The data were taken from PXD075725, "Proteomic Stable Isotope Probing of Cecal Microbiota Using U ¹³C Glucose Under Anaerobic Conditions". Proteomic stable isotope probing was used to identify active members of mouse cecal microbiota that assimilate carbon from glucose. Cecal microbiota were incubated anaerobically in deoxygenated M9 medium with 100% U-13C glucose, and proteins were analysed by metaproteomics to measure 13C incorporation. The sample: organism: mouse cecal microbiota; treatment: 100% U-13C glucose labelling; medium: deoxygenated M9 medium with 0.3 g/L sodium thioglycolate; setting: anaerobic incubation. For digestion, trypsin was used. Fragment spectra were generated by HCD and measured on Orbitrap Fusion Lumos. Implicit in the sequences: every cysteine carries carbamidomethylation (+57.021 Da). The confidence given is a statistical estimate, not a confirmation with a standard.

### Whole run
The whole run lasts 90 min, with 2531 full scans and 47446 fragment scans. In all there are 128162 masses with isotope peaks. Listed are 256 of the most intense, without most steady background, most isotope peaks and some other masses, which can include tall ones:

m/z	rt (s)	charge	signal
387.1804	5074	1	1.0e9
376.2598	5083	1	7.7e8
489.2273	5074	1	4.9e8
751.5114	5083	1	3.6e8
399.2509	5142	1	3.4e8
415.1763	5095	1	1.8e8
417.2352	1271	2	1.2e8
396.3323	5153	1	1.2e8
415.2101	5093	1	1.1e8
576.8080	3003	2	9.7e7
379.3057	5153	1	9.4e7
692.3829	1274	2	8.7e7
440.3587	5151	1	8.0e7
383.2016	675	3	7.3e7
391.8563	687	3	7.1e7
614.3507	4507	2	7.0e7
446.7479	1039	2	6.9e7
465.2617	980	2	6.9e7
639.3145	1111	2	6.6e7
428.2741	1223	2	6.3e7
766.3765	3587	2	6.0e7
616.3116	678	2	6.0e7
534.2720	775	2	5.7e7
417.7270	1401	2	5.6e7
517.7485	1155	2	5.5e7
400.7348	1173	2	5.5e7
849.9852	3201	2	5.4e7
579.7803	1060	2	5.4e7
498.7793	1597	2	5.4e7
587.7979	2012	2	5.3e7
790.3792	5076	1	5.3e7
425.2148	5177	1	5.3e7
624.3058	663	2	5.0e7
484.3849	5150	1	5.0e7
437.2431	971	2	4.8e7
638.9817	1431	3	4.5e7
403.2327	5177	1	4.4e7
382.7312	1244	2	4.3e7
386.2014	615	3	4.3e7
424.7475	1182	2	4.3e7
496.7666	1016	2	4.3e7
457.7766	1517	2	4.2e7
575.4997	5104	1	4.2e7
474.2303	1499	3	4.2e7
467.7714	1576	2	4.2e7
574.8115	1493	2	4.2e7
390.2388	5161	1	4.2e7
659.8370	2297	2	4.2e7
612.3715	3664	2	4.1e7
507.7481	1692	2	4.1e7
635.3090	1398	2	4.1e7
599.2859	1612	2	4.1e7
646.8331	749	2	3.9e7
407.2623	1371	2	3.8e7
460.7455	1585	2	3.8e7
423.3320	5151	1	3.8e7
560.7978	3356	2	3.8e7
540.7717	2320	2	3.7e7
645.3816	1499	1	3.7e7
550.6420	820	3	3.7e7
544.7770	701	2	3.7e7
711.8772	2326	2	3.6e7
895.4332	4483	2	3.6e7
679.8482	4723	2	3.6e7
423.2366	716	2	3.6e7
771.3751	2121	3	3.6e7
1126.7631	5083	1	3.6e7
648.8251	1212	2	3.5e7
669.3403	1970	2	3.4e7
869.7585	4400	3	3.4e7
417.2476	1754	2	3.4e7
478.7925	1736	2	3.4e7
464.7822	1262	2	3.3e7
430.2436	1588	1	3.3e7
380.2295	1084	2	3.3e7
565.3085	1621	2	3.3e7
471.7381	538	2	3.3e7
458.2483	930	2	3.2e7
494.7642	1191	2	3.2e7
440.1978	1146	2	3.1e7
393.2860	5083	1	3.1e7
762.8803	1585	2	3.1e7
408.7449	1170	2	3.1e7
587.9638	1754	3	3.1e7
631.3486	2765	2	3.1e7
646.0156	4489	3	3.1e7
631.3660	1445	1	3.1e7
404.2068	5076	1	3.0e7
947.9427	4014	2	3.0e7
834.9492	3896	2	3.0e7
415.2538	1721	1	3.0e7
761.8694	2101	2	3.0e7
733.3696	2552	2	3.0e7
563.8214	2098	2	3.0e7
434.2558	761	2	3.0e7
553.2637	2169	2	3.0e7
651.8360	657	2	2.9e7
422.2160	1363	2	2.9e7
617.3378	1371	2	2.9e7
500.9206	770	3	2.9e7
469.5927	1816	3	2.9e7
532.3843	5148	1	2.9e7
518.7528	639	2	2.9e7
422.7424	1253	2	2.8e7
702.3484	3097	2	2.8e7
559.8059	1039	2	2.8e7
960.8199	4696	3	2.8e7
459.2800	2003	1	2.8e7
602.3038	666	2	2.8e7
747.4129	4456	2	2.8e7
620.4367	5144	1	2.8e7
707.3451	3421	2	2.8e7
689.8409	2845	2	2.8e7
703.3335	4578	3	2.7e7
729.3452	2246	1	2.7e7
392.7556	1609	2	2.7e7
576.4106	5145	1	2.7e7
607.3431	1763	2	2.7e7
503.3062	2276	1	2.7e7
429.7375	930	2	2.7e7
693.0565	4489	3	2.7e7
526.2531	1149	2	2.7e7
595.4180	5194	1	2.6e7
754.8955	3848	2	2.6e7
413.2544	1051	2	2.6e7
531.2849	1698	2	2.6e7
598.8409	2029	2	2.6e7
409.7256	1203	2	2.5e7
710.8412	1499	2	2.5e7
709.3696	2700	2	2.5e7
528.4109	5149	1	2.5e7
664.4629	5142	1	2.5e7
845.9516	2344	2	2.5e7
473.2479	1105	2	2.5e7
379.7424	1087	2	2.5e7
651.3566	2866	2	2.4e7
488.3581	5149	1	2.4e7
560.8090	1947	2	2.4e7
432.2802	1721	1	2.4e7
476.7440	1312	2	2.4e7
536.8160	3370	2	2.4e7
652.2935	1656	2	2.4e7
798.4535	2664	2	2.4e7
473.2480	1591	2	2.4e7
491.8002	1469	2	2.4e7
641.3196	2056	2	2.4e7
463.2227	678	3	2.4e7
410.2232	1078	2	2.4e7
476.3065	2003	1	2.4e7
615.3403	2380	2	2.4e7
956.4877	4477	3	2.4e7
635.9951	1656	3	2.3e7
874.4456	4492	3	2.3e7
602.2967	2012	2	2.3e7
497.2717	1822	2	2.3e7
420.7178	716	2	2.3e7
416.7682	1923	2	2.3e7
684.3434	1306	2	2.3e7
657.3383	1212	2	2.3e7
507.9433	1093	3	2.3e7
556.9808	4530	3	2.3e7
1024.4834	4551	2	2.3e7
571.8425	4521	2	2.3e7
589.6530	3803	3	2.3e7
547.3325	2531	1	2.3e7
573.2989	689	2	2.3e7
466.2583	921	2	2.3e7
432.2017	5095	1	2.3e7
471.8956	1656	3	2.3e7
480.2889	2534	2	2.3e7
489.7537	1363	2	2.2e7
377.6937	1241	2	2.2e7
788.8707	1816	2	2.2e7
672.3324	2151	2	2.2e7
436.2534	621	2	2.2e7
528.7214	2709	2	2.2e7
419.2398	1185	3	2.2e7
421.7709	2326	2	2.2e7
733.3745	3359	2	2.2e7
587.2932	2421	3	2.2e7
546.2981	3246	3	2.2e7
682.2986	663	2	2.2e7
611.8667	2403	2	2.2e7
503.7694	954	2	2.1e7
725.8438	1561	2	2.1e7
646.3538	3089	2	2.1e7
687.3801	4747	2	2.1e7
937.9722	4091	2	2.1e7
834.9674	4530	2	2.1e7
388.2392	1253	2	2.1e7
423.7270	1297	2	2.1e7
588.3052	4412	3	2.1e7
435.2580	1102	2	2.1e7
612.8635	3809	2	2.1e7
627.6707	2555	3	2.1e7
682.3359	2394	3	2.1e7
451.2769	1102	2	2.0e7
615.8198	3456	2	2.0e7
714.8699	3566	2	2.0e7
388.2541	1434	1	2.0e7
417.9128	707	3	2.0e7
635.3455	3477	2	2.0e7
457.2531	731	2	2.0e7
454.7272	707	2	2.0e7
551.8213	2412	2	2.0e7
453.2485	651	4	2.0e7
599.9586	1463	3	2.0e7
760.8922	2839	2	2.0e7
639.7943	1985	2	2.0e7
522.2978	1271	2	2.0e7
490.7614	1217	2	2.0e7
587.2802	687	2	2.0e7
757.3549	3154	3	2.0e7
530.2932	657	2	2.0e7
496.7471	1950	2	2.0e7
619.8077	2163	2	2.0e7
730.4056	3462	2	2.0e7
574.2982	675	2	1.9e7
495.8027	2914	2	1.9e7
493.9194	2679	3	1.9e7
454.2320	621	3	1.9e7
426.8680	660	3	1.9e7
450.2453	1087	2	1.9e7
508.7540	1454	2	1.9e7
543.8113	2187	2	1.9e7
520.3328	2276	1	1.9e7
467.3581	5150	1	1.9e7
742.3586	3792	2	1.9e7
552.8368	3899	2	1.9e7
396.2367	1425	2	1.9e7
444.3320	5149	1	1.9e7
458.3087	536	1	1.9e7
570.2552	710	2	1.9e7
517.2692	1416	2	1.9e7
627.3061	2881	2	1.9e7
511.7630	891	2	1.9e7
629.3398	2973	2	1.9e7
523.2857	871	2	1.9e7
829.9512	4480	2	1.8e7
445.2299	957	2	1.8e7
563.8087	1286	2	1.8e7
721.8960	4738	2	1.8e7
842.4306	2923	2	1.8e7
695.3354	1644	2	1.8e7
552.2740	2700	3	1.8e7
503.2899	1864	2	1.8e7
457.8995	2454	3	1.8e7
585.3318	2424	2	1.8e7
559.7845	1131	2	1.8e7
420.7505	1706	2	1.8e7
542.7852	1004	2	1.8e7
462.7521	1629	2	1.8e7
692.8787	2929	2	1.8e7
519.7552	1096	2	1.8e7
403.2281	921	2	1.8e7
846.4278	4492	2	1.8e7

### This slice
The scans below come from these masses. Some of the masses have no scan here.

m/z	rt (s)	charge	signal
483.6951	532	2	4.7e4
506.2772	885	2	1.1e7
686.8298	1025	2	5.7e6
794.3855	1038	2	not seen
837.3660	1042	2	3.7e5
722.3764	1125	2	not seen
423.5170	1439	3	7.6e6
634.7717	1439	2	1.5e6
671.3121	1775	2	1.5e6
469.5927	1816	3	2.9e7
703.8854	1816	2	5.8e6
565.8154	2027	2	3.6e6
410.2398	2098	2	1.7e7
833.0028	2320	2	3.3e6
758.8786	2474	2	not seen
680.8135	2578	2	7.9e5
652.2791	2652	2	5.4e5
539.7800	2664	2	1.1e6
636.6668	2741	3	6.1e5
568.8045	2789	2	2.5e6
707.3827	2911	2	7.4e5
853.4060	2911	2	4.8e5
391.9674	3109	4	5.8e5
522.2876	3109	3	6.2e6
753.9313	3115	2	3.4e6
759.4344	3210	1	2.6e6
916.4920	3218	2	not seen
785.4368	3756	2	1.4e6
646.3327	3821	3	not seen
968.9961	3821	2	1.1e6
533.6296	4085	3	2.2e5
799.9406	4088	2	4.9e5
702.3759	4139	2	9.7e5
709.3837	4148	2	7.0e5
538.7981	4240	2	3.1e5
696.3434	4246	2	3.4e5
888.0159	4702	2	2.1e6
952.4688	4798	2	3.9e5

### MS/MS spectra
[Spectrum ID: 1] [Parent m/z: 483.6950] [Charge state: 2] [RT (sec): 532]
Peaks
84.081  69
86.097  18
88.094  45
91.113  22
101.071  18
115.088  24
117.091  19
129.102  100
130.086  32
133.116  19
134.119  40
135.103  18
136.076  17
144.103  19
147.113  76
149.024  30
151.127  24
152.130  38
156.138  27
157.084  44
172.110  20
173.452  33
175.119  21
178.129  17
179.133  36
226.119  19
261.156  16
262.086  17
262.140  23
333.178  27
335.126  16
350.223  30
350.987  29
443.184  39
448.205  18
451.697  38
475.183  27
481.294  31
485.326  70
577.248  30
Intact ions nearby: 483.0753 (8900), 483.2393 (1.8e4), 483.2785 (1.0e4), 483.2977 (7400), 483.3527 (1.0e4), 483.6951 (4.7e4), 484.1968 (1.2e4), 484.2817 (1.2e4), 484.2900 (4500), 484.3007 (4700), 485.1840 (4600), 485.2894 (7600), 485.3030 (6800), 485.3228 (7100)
What it could be:
  M(ox)NQEDADK	0.99
Fragment annotation: 84.081: K-NH3 immonium; 101.071: Q immonium; 129.102: y1-H2O; 130.086: y1-NH3; 147.113: y1; 262.086: b2; 262.140: y2; 333.178: y3; 448.205: y4; 451.697: precursor-CH4SO++; 475.183: precursor-NH3++; 577.248: y5

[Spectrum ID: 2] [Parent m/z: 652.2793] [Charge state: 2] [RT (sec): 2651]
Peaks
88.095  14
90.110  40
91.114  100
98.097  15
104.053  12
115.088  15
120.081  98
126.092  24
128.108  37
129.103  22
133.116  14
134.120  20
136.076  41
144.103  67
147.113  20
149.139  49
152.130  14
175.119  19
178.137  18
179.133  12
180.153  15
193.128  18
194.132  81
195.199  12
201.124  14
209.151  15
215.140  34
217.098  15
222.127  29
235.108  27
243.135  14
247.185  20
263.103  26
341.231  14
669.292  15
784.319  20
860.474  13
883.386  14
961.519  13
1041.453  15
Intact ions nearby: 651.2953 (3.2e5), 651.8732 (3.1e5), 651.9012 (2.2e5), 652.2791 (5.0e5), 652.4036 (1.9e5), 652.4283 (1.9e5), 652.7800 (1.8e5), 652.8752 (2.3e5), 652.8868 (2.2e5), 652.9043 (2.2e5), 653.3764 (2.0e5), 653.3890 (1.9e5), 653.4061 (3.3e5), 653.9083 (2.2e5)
What it could be:
  FDGTVDFDMEK	0.99
Fragment annotation: 104.053: M immonium; 120.081: F immonium; 129.103: y1-H2O; 147.113: y1; 235.108: a2; 263.103: b2; 669.292: y5; 784.319: y6; 883.386: y7; 1041.453: y9

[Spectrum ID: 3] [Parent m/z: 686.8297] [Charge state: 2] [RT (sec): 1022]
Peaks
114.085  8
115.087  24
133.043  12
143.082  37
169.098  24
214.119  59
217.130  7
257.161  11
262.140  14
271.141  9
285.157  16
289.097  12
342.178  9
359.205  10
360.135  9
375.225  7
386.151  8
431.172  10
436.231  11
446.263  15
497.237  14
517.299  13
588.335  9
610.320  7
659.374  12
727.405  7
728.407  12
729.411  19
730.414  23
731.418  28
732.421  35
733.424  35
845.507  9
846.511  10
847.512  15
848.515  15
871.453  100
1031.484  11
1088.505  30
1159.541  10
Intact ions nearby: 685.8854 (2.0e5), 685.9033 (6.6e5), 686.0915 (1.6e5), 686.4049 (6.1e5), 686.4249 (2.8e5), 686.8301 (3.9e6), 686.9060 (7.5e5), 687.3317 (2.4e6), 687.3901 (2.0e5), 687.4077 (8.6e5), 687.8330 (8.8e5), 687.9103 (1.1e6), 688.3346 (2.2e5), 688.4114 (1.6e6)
What it could be:
  AAAAGCPDAAAAIDK	0.99
Fragment annotation: 115.087: a2; 133.043: C(cam) immonium; 143.082: b2; 214.119: b3; 257.161: a4; 262.140: y2; 271.141: internal AAAG; 285.157: b4; 289.097: internal AGC; 342.178: b5; 360.135: internal AAGC; 375.225: y3; 386.151: internal AGCP; 436.231: y9++; 446.263: y4; 497.237: internal PDAAAA; 517.299: y5; 588.335: y6; 659.374: y7; 871.453: y9; 1031.484: y10; 1088.505: y11; 1159.541: y12

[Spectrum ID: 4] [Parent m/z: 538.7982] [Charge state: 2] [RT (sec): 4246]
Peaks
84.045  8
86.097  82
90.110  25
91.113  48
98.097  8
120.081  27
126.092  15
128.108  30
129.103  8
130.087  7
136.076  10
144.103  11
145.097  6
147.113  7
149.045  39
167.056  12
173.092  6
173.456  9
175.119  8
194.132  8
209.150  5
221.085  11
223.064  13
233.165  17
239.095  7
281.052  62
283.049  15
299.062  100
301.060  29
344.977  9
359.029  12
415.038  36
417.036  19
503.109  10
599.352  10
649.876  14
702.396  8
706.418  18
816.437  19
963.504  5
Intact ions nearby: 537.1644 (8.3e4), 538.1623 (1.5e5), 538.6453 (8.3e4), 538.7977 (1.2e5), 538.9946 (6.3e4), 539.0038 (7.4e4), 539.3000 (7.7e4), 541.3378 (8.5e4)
What it could be:
  IFNWDILR	0.80
  something unlisted	0.20
Fragment annotation: 86.097: L/I immonium; 120.081: F immonium; 175.119: y1; 233.165: a2; 702.396: y5; 816.437: y6; 963.504: y7

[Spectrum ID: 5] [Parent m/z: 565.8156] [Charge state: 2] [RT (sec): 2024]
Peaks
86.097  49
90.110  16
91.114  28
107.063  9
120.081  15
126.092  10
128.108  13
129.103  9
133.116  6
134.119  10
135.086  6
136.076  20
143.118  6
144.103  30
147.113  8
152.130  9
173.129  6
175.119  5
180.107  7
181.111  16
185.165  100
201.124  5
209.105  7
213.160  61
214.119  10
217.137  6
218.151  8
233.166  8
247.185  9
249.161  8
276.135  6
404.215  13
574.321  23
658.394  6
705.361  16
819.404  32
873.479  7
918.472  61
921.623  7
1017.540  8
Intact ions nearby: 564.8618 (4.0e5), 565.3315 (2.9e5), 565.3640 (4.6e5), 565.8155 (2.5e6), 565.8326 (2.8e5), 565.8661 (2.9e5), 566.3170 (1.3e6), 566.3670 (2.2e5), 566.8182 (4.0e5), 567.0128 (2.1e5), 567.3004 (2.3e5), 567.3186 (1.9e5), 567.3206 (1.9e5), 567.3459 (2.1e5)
What it could be:
  IVVNMGIGEAK	0.99
Fragment annotation: 86.097: L/I immonium; 129.103: y1-H2O; 147.113: y1; 185.165: a2; 201.124: y2-NH3; 213.160: b2; 214.119: internal VN; 218.151: y2; 404.215: y4; 574.321: y6; 705.361: y7; 819.404: y8; 918.472: y9; 1017.540: y10

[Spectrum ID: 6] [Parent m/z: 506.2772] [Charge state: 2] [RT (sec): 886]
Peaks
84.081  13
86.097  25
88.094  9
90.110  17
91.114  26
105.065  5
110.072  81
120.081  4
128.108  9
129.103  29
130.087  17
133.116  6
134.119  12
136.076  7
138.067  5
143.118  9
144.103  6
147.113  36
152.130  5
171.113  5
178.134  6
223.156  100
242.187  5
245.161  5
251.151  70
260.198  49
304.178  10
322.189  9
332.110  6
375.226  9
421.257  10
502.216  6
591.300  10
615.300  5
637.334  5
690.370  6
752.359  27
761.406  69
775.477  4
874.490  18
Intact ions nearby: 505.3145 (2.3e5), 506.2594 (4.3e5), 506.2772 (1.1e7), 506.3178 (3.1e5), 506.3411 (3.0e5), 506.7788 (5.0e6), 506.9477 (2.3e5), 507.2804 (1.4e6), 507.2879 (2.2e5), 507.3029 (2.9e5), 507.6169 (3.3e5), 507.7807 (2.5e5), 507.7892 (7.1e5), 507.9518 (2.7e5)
What it could be:
  HIAVTDDLK	0.99
Fragment annotation: 84.081: K-NH3 immonium; 86.097: L/I immonium; 110.072: H immonium; 129.103: y1-H2O; 130.087: y1-NH3; 143.118: internal AV-CO; 147.113: y1; 171.113: internal AV; 223.156: a2; 242.187: y2-H2O; 251.151: b2; 260.198: y2; 304.178: b3-H2O; 322.189: b3; 332.110: internal TDD; 375.226: y3; 421.257: b4; 591.300: y5; 637.334: b6; 690.370: y6; 752.359: b7; 761.406: y7; 874.490: y8

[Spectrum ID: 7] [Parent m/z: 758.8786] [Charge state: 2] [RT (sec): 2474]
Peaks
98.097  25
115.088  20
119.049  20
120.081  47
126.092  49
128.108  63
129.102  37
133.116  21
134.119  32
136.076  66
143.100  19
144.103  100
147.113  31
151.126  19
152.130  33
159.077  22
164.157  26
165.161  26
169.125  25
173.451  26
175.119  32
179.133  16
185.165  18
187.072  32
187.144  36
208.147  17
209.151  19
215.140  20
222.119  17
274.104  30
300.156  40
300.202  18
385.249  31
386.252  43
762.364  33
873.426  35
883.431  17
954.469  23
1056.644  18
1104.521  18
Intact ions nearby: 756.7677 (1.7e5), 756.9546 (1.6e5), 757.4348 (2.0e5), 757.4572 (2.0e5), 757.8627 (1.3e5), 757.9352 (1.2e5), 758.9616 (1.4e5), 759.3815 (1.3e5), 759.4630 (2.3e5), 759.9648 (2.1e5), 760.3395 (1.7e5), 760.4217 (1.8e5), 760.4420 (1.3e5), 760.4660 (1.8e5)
What it could be:
  DALLENVTVDENGK	0.90
Fragment annotation: 129.102: y1-H2O; 147.113: y1; 159.077: a2; 187.072: b2; 300.156: b3; 762.364: y7; 1104.521: y10

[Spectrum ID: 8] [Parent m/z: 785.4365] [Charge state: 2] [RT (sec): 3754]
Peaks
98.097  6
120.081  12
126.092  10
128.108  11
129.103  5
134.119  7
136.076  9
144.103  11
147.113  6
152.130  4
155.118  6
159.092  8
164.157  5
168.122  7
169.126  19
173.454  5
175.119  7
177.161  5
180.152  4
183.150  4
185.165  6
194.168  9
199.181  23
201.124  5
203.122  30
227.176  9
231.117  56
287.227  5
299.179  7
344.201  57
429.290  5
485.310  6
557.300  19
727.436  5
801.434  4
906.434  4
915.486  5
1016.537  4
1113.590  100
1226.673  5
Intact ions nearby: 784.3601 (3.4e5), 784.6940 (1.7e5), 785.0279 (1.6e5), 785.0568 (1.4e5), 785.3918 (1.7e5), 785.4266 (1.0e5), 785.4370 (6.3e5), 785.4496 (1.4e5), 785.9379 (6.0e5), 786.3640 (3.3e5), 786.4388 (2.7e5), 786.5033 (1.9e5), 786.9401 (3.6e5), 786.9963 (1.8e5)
What it could be:
  VMLIPTNEELAIAR	0.99
Fragment annotation: 175.119: y1; 199.181: internal LI-CO; 203.122: a2; 227.176: internal LI; 231.117: b2; 344.201: b3; 557.300: y10++; 801.434: y7; 915.486: y8; 1016.537: y9; 1113.590: y10; 1226.673: y11

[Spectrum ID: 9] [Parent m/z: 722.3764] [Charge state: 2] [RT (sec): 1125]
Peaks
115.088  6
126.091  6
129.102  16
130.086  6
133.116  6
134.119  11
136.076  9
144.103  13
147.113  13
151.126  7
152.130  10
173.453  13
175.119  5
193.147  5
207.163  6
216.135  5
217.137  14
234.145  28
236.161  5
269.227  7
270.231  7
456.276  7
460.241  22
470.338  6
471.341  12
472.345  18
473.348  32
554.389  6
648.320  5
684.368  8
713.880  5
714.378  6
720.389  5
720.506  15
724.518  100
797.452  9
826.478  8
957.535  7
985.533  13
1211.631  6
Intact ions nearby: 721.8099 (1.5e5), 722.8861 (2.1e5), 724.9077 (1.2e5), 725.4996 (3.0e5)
What it could be:
  MNGQSVGIVANQPK isolated at M+1	0.60
  something unlisted	0.40
Fragment annotation: 129.102: y1-H2O; 130.086: y1-NH3; 147.113: y1; 826.478: y8

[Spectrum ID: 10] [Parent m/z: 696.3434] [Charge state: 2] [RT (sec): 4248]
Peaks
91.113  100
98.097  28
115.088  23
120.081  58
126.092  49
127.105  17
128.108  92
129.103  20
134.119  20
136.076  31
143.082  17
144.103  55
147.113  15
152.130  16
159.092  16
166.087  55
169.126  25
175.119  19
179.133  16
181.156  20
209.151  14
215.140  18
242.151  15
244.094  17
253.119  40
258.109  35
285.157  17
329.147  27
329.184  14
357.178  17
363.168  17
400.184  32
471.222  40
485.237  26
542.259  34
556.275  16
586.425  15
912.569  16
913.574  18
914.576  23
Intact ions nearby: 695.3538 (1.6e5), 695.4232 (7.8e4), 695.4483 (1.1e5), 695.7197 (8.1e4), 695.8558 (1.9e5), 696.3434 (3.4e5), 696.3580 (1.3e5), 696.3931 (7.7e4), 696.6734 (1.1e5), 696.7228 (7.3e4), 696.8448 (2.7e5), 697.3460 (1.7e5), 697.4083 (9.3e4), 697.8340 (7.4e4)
What it could be:
  AADAAAAIGEGLQSF	0.99
Fragment annotation: 115.088: a2; 120.081: F immonium; 143.082: b2; 166.087: y1; 242.151: internal AIG; 244.094: internal GEG; 253.119: y2; 258.109: b3; 285.157: internal AAAA; 329.147: b4; 329.184: internal LQS; 357.178: internal IGEG; 363.168: y3-H2O; 400.184: b5; 471.222: b6; 542.259: b7

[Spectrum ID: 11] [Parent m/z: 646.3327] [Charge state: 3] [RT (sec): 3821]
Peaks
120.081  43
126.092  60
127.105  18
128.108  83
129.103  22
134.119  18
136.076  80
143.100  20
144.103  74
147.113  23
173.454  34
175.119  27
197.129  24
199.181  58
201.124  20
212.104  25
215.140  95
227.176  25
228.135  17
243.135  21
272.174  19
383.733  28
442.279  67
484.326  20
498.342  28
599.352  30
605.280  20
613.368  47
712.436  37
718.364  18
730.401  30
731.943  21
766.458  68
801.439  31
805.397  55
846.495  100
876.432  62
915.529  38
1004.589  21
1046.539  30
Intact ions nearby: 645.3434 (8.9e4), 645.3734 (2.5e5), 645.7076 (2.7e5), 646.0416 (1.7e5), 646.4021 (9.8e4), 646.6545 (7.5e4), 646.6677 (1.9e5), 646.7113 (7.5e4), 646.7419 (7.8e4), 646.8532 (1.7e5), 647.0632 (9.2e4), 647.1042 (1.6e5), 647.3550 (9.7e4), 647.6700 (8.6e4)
What it could be:
  INSVLNSYGIASIEEAEK	0.90
Fragment annotation: 129.103: y1-H2O; 136.076: Y immonium; 147.113: y1; 228.135: b2; 605.280: y5; 718.364: y6; 805.397: y7; 876.432: y8; 1046.539: y10

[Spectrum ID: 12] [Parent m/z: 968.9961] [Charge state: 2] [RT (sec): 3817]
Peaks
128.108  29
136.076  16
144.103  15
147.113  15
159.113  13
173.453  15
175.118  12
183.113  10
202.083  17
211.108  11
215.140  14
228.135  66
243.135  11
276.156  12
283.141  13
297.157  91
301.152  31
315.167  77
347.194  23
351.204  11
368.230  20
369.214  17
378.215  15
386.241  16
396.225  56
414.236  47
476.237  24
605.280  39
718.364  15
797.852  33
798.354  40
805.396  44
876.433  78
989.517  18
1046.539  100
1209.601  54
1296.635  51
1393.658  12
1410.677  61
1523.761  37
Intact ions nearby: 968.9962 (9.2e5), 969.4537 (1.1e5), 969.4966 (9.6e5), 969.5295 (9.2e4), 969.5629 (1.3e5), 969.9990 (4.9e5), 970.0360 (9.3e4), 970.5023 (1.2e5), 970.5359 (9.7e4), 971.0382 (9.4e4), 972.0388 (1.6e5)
The same neutral mass as scan 11, at another charge and at about the same time. Shared peaks include that scan's b2, y1, y5, y6, y7, y8 and y10.
What it could be:
  INSVLNSYGIASIEEAEK	0.99
Fragment annotation: 136.076: Y immonium; 147.113: y1; 202.083: internal NS; 211.108: b2-NH3; 215.140: internal IE-CO; 228.135: b2; 243.135: internal IE; 276.156: y2; 283.141: internal NSV-H2O; 297.157: b3-H2O; 301.152: internal NSV; 315.167: b3; 347.194: y3; 386.241: a4; 396.225: b4-H2O; 414.236: b4; 476.237: y4; 605.280: y5; 718.364: y6; 805.396: y7; 876.433: y8; 989.517: y9; 1046.539: y10; 1209.601: y11; 1296.635: y12; 1393.658: y13-NH3; 1410.677: y13; 1523.761: y14

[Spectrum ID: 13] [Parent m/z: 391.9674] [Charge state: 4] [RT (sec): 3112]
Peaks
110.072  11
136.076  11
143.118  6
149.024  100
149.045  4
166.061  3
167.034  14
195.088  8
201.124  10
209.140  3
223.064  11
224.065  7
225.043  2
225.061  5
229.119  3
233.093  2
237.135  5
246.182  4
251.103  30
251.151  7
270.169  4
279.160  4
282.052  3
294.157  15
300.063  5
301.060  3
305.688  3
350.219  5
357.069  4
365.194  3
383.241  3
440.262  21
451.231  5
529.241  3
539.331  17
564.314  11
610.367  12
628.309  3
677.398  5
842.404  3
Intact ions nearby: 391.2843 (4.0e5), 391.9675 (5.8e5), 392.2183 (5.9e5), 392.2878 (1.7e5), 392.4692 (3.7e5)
What it could be:
  DYIHVVDLAVGHVK	0.99
Fragment annotation: 110.072: H immonium; 136.076: Y immonium; 246.182: y2; 251.103: a2; 270.169: y5++; 294.157: internal VGH; 305.688: y6++; 350.219: internal IHV; 365.194: internal AVGH; 383.241: y3; 440.262: y4; 451.231: internal HVVD; 529.241: b4; 539.331: y5; 610.367: y6; 628.309: b5; 842.404: b7

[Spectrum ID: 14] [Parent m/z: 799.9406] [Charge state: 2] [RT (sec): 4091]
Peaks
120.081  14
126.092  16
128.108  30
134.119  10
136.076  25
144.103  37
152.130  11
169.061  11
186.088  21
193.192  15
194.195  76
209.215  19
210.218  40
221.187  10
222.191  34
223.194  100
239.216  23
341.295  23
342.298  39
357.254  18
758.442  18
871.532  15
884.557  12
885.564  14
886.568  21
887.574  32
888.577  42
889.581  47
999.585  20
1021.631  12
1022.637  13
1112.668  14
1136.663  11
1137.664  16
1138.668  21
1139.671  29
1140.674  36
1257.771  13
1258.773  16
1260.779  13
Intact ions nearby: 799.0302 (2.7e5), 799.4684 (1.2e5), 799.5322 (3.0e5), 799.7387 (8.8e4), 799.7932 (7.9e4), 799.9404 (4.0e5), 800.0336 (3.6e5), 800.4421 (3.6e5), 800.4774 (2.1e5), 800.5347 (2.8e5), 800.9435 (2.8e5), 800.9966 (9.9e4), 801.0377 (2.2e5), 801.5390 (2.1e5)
What it could be:
  GQATEIQIAAENILK	0.90
Fragment annotation: 169.061: b2-NH3; 186.088: b2; 758.442: y7; 871.532: y8; 999.585: y9; 1112.668: y10

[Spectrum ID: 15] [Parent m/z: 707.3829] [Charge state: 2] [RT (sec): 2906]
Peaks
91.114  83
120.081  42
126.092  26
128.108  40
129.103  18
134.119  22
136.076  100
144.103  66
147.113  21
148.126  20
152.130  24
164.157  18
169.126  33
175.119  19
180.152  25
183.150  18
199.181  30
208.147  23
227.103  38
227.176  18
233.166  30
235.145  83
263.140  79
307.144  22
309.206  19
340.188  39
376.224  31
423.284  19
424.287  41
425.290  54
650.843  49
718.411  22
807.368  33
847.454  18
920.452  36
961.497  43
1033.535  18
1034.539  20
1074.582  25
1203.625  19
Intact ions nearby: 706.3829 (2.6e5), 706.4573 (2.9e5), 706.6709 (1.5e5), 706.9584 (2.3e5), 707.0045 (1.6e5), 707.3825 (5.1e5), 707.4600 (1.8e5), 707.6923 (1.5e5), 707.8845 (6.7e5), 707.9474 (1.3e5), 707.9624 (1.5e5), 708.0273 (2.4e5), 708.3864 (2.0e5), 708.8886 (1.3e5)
What it could be:
  LPEINESIEITR	0.99
Fragment annotation: 175.119: y1; 183.150: a2; 340.188: b3; 650.843: y11++; 718.411: y6; 847.454: y7; 961.497: y8; 1074.582: y9; 1203.625: y10

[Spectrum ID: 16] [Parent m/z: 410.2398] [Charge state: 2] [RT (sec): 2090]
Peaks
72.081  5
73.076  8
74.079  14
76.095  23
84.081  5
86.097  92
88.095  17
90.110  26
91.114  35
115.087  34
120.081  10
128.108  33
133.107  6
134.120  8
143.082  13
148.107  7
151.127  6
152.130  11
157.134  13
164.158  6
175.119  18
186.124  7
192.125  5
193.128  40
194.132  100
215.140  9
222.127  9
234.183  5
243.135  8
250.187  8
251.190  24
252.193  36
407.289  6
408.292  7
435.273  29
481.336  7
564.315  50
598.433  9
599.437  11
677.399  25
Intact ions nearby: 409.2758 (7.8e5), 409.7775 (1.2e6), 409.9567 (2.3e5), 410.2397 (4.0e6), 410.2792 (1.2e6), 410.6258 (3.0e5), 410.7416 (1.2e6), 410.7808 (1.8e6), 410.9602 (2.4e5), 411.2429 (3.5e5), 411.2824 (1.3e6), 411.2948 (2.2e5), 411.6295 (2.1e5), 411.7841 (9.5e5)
What it could be:
  AAIELFR	0.50
  something unlisted	0.50
Fragment annotation: 86.097: L/I immonium; 115.087: a2; 120.081: F immonium; 143.082: b2; 175.119: y1; 435.273: y3; 564.315: y4; 677.399: y5

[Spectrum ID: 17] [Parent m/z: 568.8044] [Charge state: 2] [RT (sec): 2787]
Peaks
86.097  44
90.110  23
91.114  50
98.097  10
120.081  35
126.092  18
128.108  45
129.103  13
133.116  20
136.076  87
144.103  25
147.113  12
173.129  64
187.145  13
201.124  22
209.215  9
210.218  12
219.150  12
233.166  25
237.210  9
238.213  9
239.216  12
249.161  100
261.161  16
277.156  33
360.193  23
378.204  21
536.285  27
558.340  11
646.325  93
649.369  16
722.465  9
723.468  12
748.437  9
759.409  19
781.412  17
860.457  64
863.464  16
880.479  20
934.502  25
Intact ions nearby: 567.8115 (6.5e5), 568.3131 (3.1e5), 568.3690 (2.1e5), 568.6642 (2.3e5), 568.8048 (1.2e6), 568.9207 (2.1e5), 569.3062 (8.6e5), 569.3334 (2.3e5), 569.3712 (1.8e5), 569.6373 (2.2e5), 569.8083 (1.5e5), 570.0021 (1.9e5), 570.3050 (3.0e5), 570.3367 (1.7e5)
What it could be:
  YLTLPECLK	0.99
Fragment annotation: 86.097: L/I immonium; 129.103: y1-H2O; 136.076: Y immonium; 147.113: y1; 249.161: a2; 277.156: b2; 360.193: b3-H2O; 378.204: b3; 646.325: y5; 759.409: y6; 860.457: y7

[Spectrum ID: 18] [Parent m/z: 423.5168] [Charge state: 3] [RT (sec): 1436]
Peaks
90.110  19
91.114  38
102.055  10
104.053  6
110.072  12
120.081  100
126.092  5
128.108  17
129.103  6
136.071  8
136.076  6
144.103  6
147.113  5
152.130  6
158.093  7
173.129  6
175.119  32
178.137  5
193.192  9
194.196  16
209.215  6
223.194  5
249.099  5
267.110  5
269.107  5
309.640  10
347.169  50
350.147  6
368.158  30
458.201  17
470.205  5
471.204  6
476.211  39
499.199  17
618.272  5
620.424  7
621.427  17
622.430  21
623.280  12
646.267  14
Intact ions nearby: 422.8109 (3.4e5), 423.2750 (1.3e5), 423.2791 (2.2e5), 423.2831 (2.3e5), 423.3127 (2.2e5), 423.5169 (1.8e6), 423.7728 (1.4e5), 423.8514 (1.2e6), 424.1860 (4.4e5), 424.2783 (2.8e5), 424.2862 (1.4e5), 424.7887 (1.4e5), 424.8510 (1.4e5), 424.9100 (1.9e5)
What it could be:
  TEHMFFEGDR	0.99
Fragment annotation: 102.055: E immonium; 104.053: M immonium; 110.072: H immonium; 120.081: F immonium; 158.093: y1-NH3; 175.119: y1; 249.099: internal EH-H2O; 267.110: internal EH; 269.107: internal HM; 347.169: y3; 350.147: b3-H2O; 368.158: b3; 458.201: y4-H2O; 471.204: a4; 476.211: y4; 499.199: b4; 618.272: a5; 623.280: y5; 646.267: b5

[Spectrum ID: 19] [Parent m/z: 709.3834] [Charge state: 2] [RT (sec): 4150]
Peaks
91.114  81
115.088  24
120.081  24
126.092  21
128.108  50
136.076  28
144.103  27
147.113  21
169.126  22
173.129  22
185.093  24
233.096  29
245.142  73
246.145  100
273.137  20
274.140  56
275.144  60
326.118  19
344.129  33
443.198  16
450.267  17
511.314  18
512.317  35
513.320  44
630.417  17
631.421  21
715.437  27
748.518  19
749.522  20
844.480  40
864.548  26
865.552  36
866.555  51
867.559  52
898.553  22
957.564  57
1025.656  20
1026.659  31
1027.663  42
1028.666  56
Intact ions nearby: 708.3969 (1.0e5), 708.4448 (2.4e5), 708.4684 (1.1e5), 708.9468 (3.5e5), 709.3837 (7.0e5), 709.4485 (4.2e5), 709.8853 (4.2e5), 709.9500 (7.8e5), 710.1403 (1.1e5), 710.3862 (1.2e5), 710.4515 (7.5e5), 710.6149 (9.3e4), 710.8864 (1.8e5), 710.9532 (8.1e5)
What it could be: no confident match

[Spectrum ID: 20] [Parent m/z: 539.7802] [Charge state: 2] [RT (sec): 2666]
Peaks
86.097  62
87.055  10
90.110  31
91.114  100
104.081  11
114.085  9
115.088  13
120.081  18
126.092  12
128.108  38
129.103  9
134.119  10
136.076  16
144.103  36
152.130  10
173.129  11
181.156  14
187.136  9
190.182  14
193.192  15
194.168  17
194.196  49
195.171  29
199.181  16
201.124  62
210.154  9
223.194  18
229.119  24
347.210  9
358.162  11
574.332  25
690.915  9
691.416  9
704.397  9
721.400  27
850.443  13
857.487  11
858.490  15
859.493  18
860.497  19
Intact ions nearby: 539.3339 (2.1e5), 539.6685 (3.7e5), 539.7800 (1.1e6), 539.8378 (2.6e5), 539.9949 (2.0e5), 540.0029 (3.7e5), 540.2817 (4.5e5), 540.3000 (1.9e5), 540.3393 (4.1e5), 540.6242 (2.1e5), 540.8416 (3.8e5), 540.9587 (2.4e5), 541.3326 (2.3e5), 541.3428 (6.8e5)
What it could be:
  DLEFGTAGLR	0.90
Fragment annotation: 86.097: L/I immonium; 120.081: F immonium; 201.124: a2; 229.119: b2; 358.162: b3; 574.332: y6; 721.400: y7; 850.443: y8

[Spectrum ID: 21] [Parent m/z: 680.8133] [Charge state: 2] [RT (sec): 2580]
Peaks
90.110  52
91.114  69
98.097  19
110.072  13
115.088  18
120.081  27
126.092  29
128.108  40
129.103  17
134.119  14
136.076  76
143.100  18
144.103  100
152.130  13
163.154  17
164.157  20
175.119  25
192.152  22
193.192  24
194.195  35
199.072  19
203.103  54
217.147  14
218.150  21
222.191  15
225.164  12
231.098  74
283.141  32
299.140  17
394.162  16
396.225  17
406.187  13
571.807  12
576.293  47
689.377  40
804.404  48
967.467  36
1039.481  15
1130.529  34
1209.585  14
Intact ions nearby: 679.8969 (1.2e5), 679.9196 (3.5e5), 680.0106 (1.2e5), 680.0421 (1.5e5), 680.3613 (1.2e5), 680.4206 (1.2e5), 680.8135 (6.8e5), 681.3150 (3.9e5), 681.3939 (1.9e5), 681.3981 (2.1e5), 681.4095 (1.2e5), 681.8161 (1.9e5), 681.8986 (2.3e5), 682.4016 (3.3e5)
What it could be:
  TEYYDLGLACR	0.99
Fragment annotation: 136.076: Y immonium; 175.119: y1; 203.103: a2; 231.098: b2; 394.162: b3; 406.187: y3; 576.293: y5; 689.377: y6; 804.404: y7; 967.467: y8; 1130.529: y9

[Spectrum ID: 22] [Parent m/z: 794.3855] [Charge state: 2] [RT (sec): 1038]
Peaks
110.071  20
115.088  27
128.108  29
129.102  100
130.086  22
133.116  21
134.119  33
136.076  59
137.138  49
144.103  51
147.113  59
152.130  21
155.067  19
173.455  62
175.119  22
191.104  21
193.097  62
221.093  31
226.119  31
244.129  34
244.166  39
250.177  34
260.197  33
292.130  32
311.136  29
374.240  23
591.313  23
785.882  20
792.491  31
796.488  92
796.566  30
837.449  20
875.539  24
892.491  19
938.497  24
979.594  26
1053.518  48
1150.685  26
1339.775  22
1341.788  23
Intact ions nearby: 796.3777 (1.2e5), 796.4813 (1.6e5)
What it could be:
  GYADKDTGTAAYNLK	0.99
Fragment annotation: 129.102: y1-H2O; 130.086: y1-NH3; 136.076: Y immonium; 147.113: y1; 193.097: a2; 221.093: b2; 226.119: internal TAA-H2O; 244.129: internal TAA; 260.197: y2; 292.130: b3; 374.240: y3; 591.313: y11++; 785.882: precursor-NH3++; 837.449: y8; 938.497: y9; 1053.518: y10

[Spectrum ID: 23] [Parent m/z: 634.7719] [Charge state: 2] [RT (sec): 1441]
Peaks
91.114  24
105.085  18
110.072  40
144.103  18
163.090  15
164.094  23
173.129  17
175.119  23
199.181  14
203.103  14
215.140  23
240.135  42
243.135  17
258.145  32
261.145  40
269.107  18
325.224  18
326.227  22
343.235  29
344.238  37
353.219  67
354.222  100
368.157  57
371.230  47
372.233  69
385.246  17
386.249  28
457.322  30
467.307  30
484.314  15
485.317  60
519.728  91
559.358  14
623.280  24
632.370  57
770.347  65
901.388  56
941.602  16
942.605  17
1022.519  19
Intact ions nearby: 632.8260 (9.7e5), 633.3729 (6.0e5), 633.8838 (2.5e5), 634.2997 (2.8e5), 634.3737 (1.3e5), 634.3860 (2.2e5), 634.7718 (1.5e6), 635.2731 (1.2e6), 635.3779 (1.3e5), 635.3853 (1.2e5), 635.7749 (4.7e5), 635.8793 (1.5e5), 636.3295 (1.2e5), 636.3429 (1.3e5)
Same neutral mass as scan 18, in a different charge state and at about the same time. Shared peaks include scan 18's b3, y1 and y5.
What it could be:
  TEHMFFEGDR	0.99
Fragment annotation: 110.072: H immonium; 175.119: y1; 203.103: a2; 368.157: b3; 519.728: y8++; 623.280: y5; 770.347: y6; 901.388: y7

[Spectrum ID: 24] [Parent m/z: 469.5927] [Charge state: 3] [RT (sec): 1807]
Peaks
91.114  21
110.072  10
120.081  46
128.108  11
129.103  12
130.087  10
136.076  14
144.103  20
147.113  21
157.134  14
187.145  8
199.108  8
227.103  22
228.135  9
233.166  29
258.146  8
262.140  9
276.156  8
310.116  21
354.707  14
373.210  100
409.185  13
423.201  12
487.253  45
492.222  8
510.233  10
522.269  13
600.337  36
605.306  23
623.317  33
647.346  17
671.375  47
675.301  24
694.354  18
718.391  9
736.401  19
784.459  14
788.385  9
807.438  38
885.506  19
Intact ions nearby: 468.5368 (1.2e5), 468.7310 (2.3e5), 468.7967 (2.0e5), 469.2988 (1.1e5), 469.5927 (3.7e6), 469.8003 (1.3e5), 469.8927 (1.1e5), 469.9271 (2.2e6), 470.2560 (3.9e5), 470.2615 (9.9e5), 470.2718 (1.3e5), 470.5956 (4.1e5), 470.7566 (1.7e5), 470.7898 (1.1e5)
What it could be:
  LGDHVTLALNPEK	0.99
Fragment annotation: 110.072: H immonium; 129.103: y1-H2O; 130.087: y1-NH3; 147.113: y1; 199.108: internal PE-CO; 227.103: internal PE; 228.135: internal LN; 258.146: a3; 276.156: y2; 310.116: internal GDH; 373.210: y3; 409.185: internal GDHV; 423.201: b4; 487.253: y4; 522.269: b5; 600.337: y5; 605.306: b6-H2O; 623.317: b6; 647.346: y12++; 671.375: y6; 718.391: b7-H2O; 736.401: b7; 784.459: y7; 807.438: b8; 885.506: y8

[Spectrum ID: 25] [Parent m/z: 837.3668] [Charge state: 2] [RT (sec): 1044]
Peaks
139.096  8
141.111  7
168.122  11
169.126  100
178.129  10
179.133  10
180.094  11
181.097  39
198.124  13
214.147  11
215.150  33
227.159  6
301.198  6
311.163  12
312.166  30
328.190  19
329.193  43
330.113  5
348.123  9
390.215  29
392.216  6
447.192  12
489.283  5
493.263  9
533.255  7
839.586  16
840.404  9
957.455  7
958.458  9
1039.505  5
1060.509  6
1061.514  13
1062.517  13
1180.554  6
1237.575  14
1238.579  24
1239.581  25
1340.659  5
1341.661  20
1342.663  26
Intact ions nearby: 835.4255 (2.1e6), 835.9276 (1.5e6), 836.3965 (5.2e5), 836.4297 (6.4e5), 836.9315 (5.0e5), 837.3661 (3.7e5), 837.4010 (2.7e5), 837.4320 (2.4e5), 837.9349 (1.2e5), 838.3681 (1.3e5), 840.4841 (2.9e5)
What it could be:
  VTCNCGNEFVTGSTK	0.60
  something unlisted	0.40
Fragment annotation: 392.216: y4; 493.263: y5; 1039.505: y10

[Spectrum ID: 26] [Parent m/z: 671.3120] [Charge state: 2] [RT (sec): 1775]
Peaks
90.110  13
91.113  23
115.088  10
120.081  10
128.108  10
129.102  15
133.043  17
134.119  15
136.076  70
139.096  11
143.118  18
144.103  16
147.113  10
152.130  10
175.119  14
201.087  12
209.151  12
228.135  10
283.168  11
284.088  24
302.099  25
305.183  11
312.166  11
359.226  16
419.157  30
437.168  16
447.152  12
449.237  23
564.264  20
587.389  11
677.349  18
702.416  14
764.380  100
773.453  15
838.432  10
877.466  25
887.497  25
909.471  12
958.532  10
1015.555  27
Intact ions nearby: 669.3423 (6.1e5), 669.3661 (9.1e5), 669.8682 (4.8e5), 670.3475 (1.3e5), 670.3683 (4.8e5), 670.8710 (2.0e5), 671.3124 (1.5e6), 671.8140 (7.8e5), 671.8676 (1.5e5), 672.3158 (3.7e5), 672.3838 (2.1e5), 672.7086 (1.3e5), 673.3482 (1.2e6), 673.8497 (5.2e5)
What it could be:
  EGDYISLDGSTGK	0.99
Fragment annotation: 129.102: y1-H2O; 136.076: Y immonium; 147.113: y1; 284.088: b3-H2O; 302.099: b3; 305.183: y3; 447.152: b4-H2O; 449.237: y5; 564.264: y6; 677.349: y7; 764.380: y8; 877.466: y9

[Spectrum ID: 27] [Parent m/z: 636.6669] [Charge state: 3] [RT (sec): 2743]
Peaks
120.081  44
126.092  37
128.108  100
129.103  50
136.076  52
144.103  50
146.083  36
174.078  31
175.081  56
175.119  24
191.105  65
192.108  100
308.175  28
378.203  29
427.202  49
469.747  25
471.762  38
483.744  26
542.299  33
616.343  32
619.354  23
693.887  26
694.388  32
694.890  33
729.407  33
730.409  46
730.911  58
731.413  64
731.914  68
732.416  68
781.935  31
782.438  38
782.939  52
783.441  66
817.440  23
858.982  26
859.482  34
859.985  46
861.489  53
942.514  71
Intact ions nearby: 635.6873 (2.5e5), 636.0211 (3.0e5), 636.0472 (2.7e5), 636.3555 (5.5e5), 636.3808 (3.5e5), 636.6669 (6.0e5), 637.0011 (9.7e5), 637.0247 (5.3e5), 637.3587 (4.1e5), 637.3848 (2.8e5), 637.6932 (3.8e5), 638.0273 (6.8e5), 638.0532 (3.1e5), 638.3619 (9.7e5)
What it could be:
  KAGWDTHGLPVELEVEK	0.40
  KAGWDTHGLPVEIEVEK	0.15
  something unlisted	0.45
Fragment annotation for the first candidate: 129.103: y1-H2O; 427.202: b8++; 471.762: y8++; 483.744: b9++; 616.343: y11-H2O++; 942.514: y8

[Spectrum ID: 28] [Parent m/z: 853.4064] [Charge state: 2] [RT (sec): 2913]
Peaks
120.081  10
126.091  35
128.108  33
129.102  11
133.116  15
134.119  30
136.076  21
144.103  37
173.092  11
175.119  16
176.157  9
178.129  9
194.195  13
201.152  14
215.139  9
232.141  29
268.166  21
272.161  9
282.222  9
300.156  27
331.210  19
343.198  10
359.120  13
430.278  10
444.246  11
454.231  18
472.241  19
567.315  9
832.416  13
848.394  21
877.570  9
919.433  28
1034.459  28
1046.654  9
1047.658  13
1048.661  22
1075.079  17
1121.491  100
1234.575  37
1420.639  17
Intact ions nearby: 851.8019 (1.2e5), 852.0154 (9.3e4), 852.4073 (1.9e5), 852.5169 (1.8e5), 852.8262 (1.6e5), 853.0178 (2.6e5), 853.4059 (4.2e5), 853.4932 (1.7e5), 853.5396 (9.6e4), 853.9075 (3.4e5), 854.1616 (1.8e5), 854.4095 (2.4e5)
What it could be:
  ATLGEISDACEEVVGR	0.99
Fragment annotation: 173.092: b2; 175.119: y1; 215.139: internal TL; 232.141: y2; 268.166: b3-H2O; 272.161: internal TLG; 300.156: internal LGE; 331.210: y3; 343.198: b4; 430.278: y4; 444.246: a5; 454.231: b5-H2O; 472.241: b5; 567.315: b6-H2O; 848.394: y7; 919.433: y8; 1034.459: y9; 1121.491: y10; 1234.575: y11; 1420.639: y13

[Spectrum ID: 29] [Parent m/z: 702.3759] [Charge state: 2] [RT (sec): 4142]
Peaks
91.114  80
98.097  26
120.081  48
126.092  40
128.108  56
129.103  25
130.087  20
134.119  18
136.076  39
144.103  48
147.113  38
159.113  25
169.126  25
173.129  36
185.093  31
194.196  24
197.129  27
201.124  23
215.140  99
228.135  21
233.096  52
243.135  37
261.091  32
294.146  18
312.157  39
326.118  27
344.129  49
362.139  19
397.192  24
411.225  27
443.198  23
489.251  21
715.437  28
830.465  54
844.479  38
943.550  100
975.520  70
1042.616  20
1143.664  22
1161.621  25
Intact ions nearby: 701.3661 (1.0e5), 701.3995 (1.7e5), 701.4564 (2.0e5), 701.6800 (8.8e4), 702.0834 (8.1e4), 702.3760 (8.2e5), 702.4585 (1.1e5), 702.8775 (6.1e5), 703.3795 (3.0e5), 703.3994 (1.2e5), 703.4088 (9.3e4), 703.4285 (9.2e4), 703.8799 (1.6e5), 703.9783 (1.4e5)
What it could be:
  EMTVLELNDLVK	0.90
Fragment annotation: 129.103: y1-H2O; 130.087: y1-NH3; 147.113: y1; 233.096: a2; 261.091: b2; 344.129: b3-H2O; 362.139: b3; 443.198: b4-H2O; 830.465: y7; 943.550: y8; 1042.616: y9; 1143.664: y10

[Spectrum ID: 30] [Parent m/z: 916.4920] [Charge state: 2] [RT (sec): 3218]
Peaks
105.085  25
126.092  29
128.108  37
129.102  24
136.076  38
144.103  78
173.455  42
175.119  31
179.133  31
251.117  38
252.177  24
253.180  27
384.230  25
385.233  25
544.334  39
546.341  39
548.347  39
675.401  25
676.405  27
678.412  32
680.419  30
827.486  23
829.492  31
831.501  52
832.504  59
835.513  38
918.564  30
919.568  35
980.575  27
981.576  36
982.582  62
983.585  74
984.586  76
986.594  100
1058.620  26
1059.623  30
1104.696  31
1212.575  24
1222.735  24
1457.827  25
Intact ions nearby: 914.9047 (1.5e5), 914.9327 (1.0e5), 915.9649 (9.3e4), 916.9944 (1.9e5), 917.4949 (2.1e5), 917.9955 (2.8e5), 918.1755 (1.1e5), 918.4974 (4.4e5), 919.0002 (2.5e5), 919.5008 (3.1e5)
What it could be: none found

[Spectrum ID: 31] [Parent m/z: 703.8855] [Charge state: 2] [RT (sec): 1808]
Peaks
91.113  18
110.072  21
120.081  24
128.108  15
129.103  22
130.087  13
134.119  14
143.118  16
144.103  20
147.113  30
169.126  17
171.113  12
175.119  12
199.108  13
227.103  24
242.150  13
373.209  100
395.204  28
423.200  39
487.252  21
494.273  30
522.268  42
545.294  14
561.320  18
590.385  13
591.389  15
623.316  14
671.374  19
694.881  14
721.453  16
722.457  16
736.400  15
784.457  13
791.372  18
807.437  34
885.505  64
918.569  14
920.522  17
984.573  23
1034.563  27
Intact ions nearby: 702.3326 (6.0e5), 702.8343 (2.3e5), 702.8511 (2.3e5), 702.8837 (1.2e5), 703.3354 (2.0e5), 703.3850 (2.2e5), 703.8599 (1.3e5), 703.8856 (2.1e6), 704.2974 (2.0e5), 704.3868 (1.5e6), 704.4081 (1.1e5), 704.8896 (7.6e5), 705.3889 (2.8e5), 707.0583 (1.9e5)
Same neutral mass as scan 24, in a different charge state and at about the same time. Recurring here: scan 24's b7, b8, y1, y3, y4, y6, y7 and y8.
What it could be:
  LGDHVTLALNPEK	0.99
Fragment annotation: 110.072: H immonium; 129.103: y1-H2O; 130.087: y1-NH3; 143.118: a2; 147.113: y1; 171.113: b2; 199.108: internal PE-CO; 227.103: internal PE; 373.209: y3; 395.204: a4; 423.200: b4; 487.252: y4; 494.273: a5; 522.268: b5; 561.320: y10++; 623.316: b6; 671.374: y6; 694.881: precursor-H2O++; 736.400: b7; 784.457: y7; 807.437: b8; 885.505: y8; 920.522: b9; 984.573: y9; 1034.563: b10

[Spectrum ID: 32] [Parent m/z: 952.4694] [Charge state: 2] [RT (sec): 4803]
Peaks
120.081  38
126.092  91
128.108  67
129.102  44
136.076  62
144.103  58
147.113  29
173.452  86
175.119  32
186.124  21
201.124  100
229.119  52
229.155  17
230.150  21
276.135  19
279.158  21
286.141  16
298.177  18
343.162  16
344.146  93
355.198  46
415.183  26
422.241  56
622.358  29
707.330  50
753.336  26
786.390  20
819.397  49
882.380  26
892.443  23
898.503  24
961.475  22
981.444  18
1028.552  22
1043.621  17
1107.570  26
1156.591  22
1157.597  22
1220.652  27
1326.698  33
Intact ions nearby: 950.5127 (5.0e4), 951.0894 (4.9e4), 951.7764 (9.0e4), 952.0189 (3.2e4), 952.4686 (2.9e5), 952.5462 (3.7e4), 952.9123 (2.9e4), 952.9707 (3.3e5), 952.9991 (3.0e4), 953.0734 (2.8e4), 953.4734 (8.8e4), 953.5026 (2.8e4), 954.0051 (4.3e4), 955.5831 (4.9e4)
What it could be:
  DLDAYGLEEYLSIFQK	0.99
Fragment annotation: 120.081: F immonium; 129.102: y1-H2O; 136.076: Y immonium; 147.113: y1; 201.124: a2; 229.119: b2; 344.146: b3; 415.183: b4; 422.241: y3; 622.358: y5; 898.503: y7; 1156.591: y9; 1157.597: y9 13C; 1326.698: y11

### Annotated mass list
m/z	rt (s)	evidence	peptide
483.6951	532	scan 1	M(ox)NQEDADK
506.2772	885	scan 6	HIAVTDDLK
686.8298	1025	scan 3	AAAAGCPDAAAAIDK
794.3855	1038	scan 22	GYADKDTGTAAYNLK
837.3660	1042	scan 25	VTCNCGNEFVTGSTK (uncertain)
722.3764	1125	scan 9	MNGQSVGIVANQPK isolated at M+1 (uncertain)
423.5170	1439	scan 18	TEHMFFEGDR
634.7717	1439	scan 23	TEHMFFEGDR
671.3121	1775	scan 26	EGDYISLDGSTGK
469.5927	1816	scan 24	LGDHVTLALNPEK
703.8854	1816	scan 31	LGDHVTLALNPEK
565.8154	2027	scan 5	IVVNMGIGEAK
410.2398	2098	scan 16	AAIELFR (uncertain)
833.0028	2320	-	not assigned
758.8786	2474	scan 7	DALLENVTVDENGK
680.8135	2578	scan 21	TEYYDLGLACR
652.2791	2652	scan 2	FDGTVDFDMEK
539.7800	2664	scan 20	DLEFGTAGLR
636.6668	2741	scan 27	KAGWDTHGLPVELEVEK (only a guess)
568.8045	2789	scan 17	YLTLPECLK
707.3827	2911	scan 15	LPEINESIEITR
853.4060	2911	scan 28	ATLGEISDACEEVVGR
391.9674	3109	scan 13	DYIHVVDLAVGHVK
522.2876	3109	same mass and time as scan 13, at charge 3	DYIHVVDLAVGHVK
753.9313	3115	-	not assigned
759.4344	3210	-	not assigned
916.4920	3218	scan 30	not assigned
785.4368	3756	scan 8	VMLIPTNEELAIAR
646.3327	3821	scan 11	INSVLNSYGIASIEEAEK
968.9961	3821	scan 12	INSVLNSYGIASIEEAEK
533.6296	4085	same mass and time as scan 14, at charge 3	GQATEIQIAAENILK
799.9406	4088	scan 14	GQATEIQIAAENILK
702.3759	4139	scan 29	EMTVLELNDLVK
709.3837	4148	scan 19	not assigned
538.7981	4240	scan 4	IFNWDILR (uncertain)
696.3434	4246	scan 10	AADAAAAIGEGLQSF
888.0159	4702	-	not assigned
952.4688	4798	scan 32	DLDAYGLEEYLSIFQK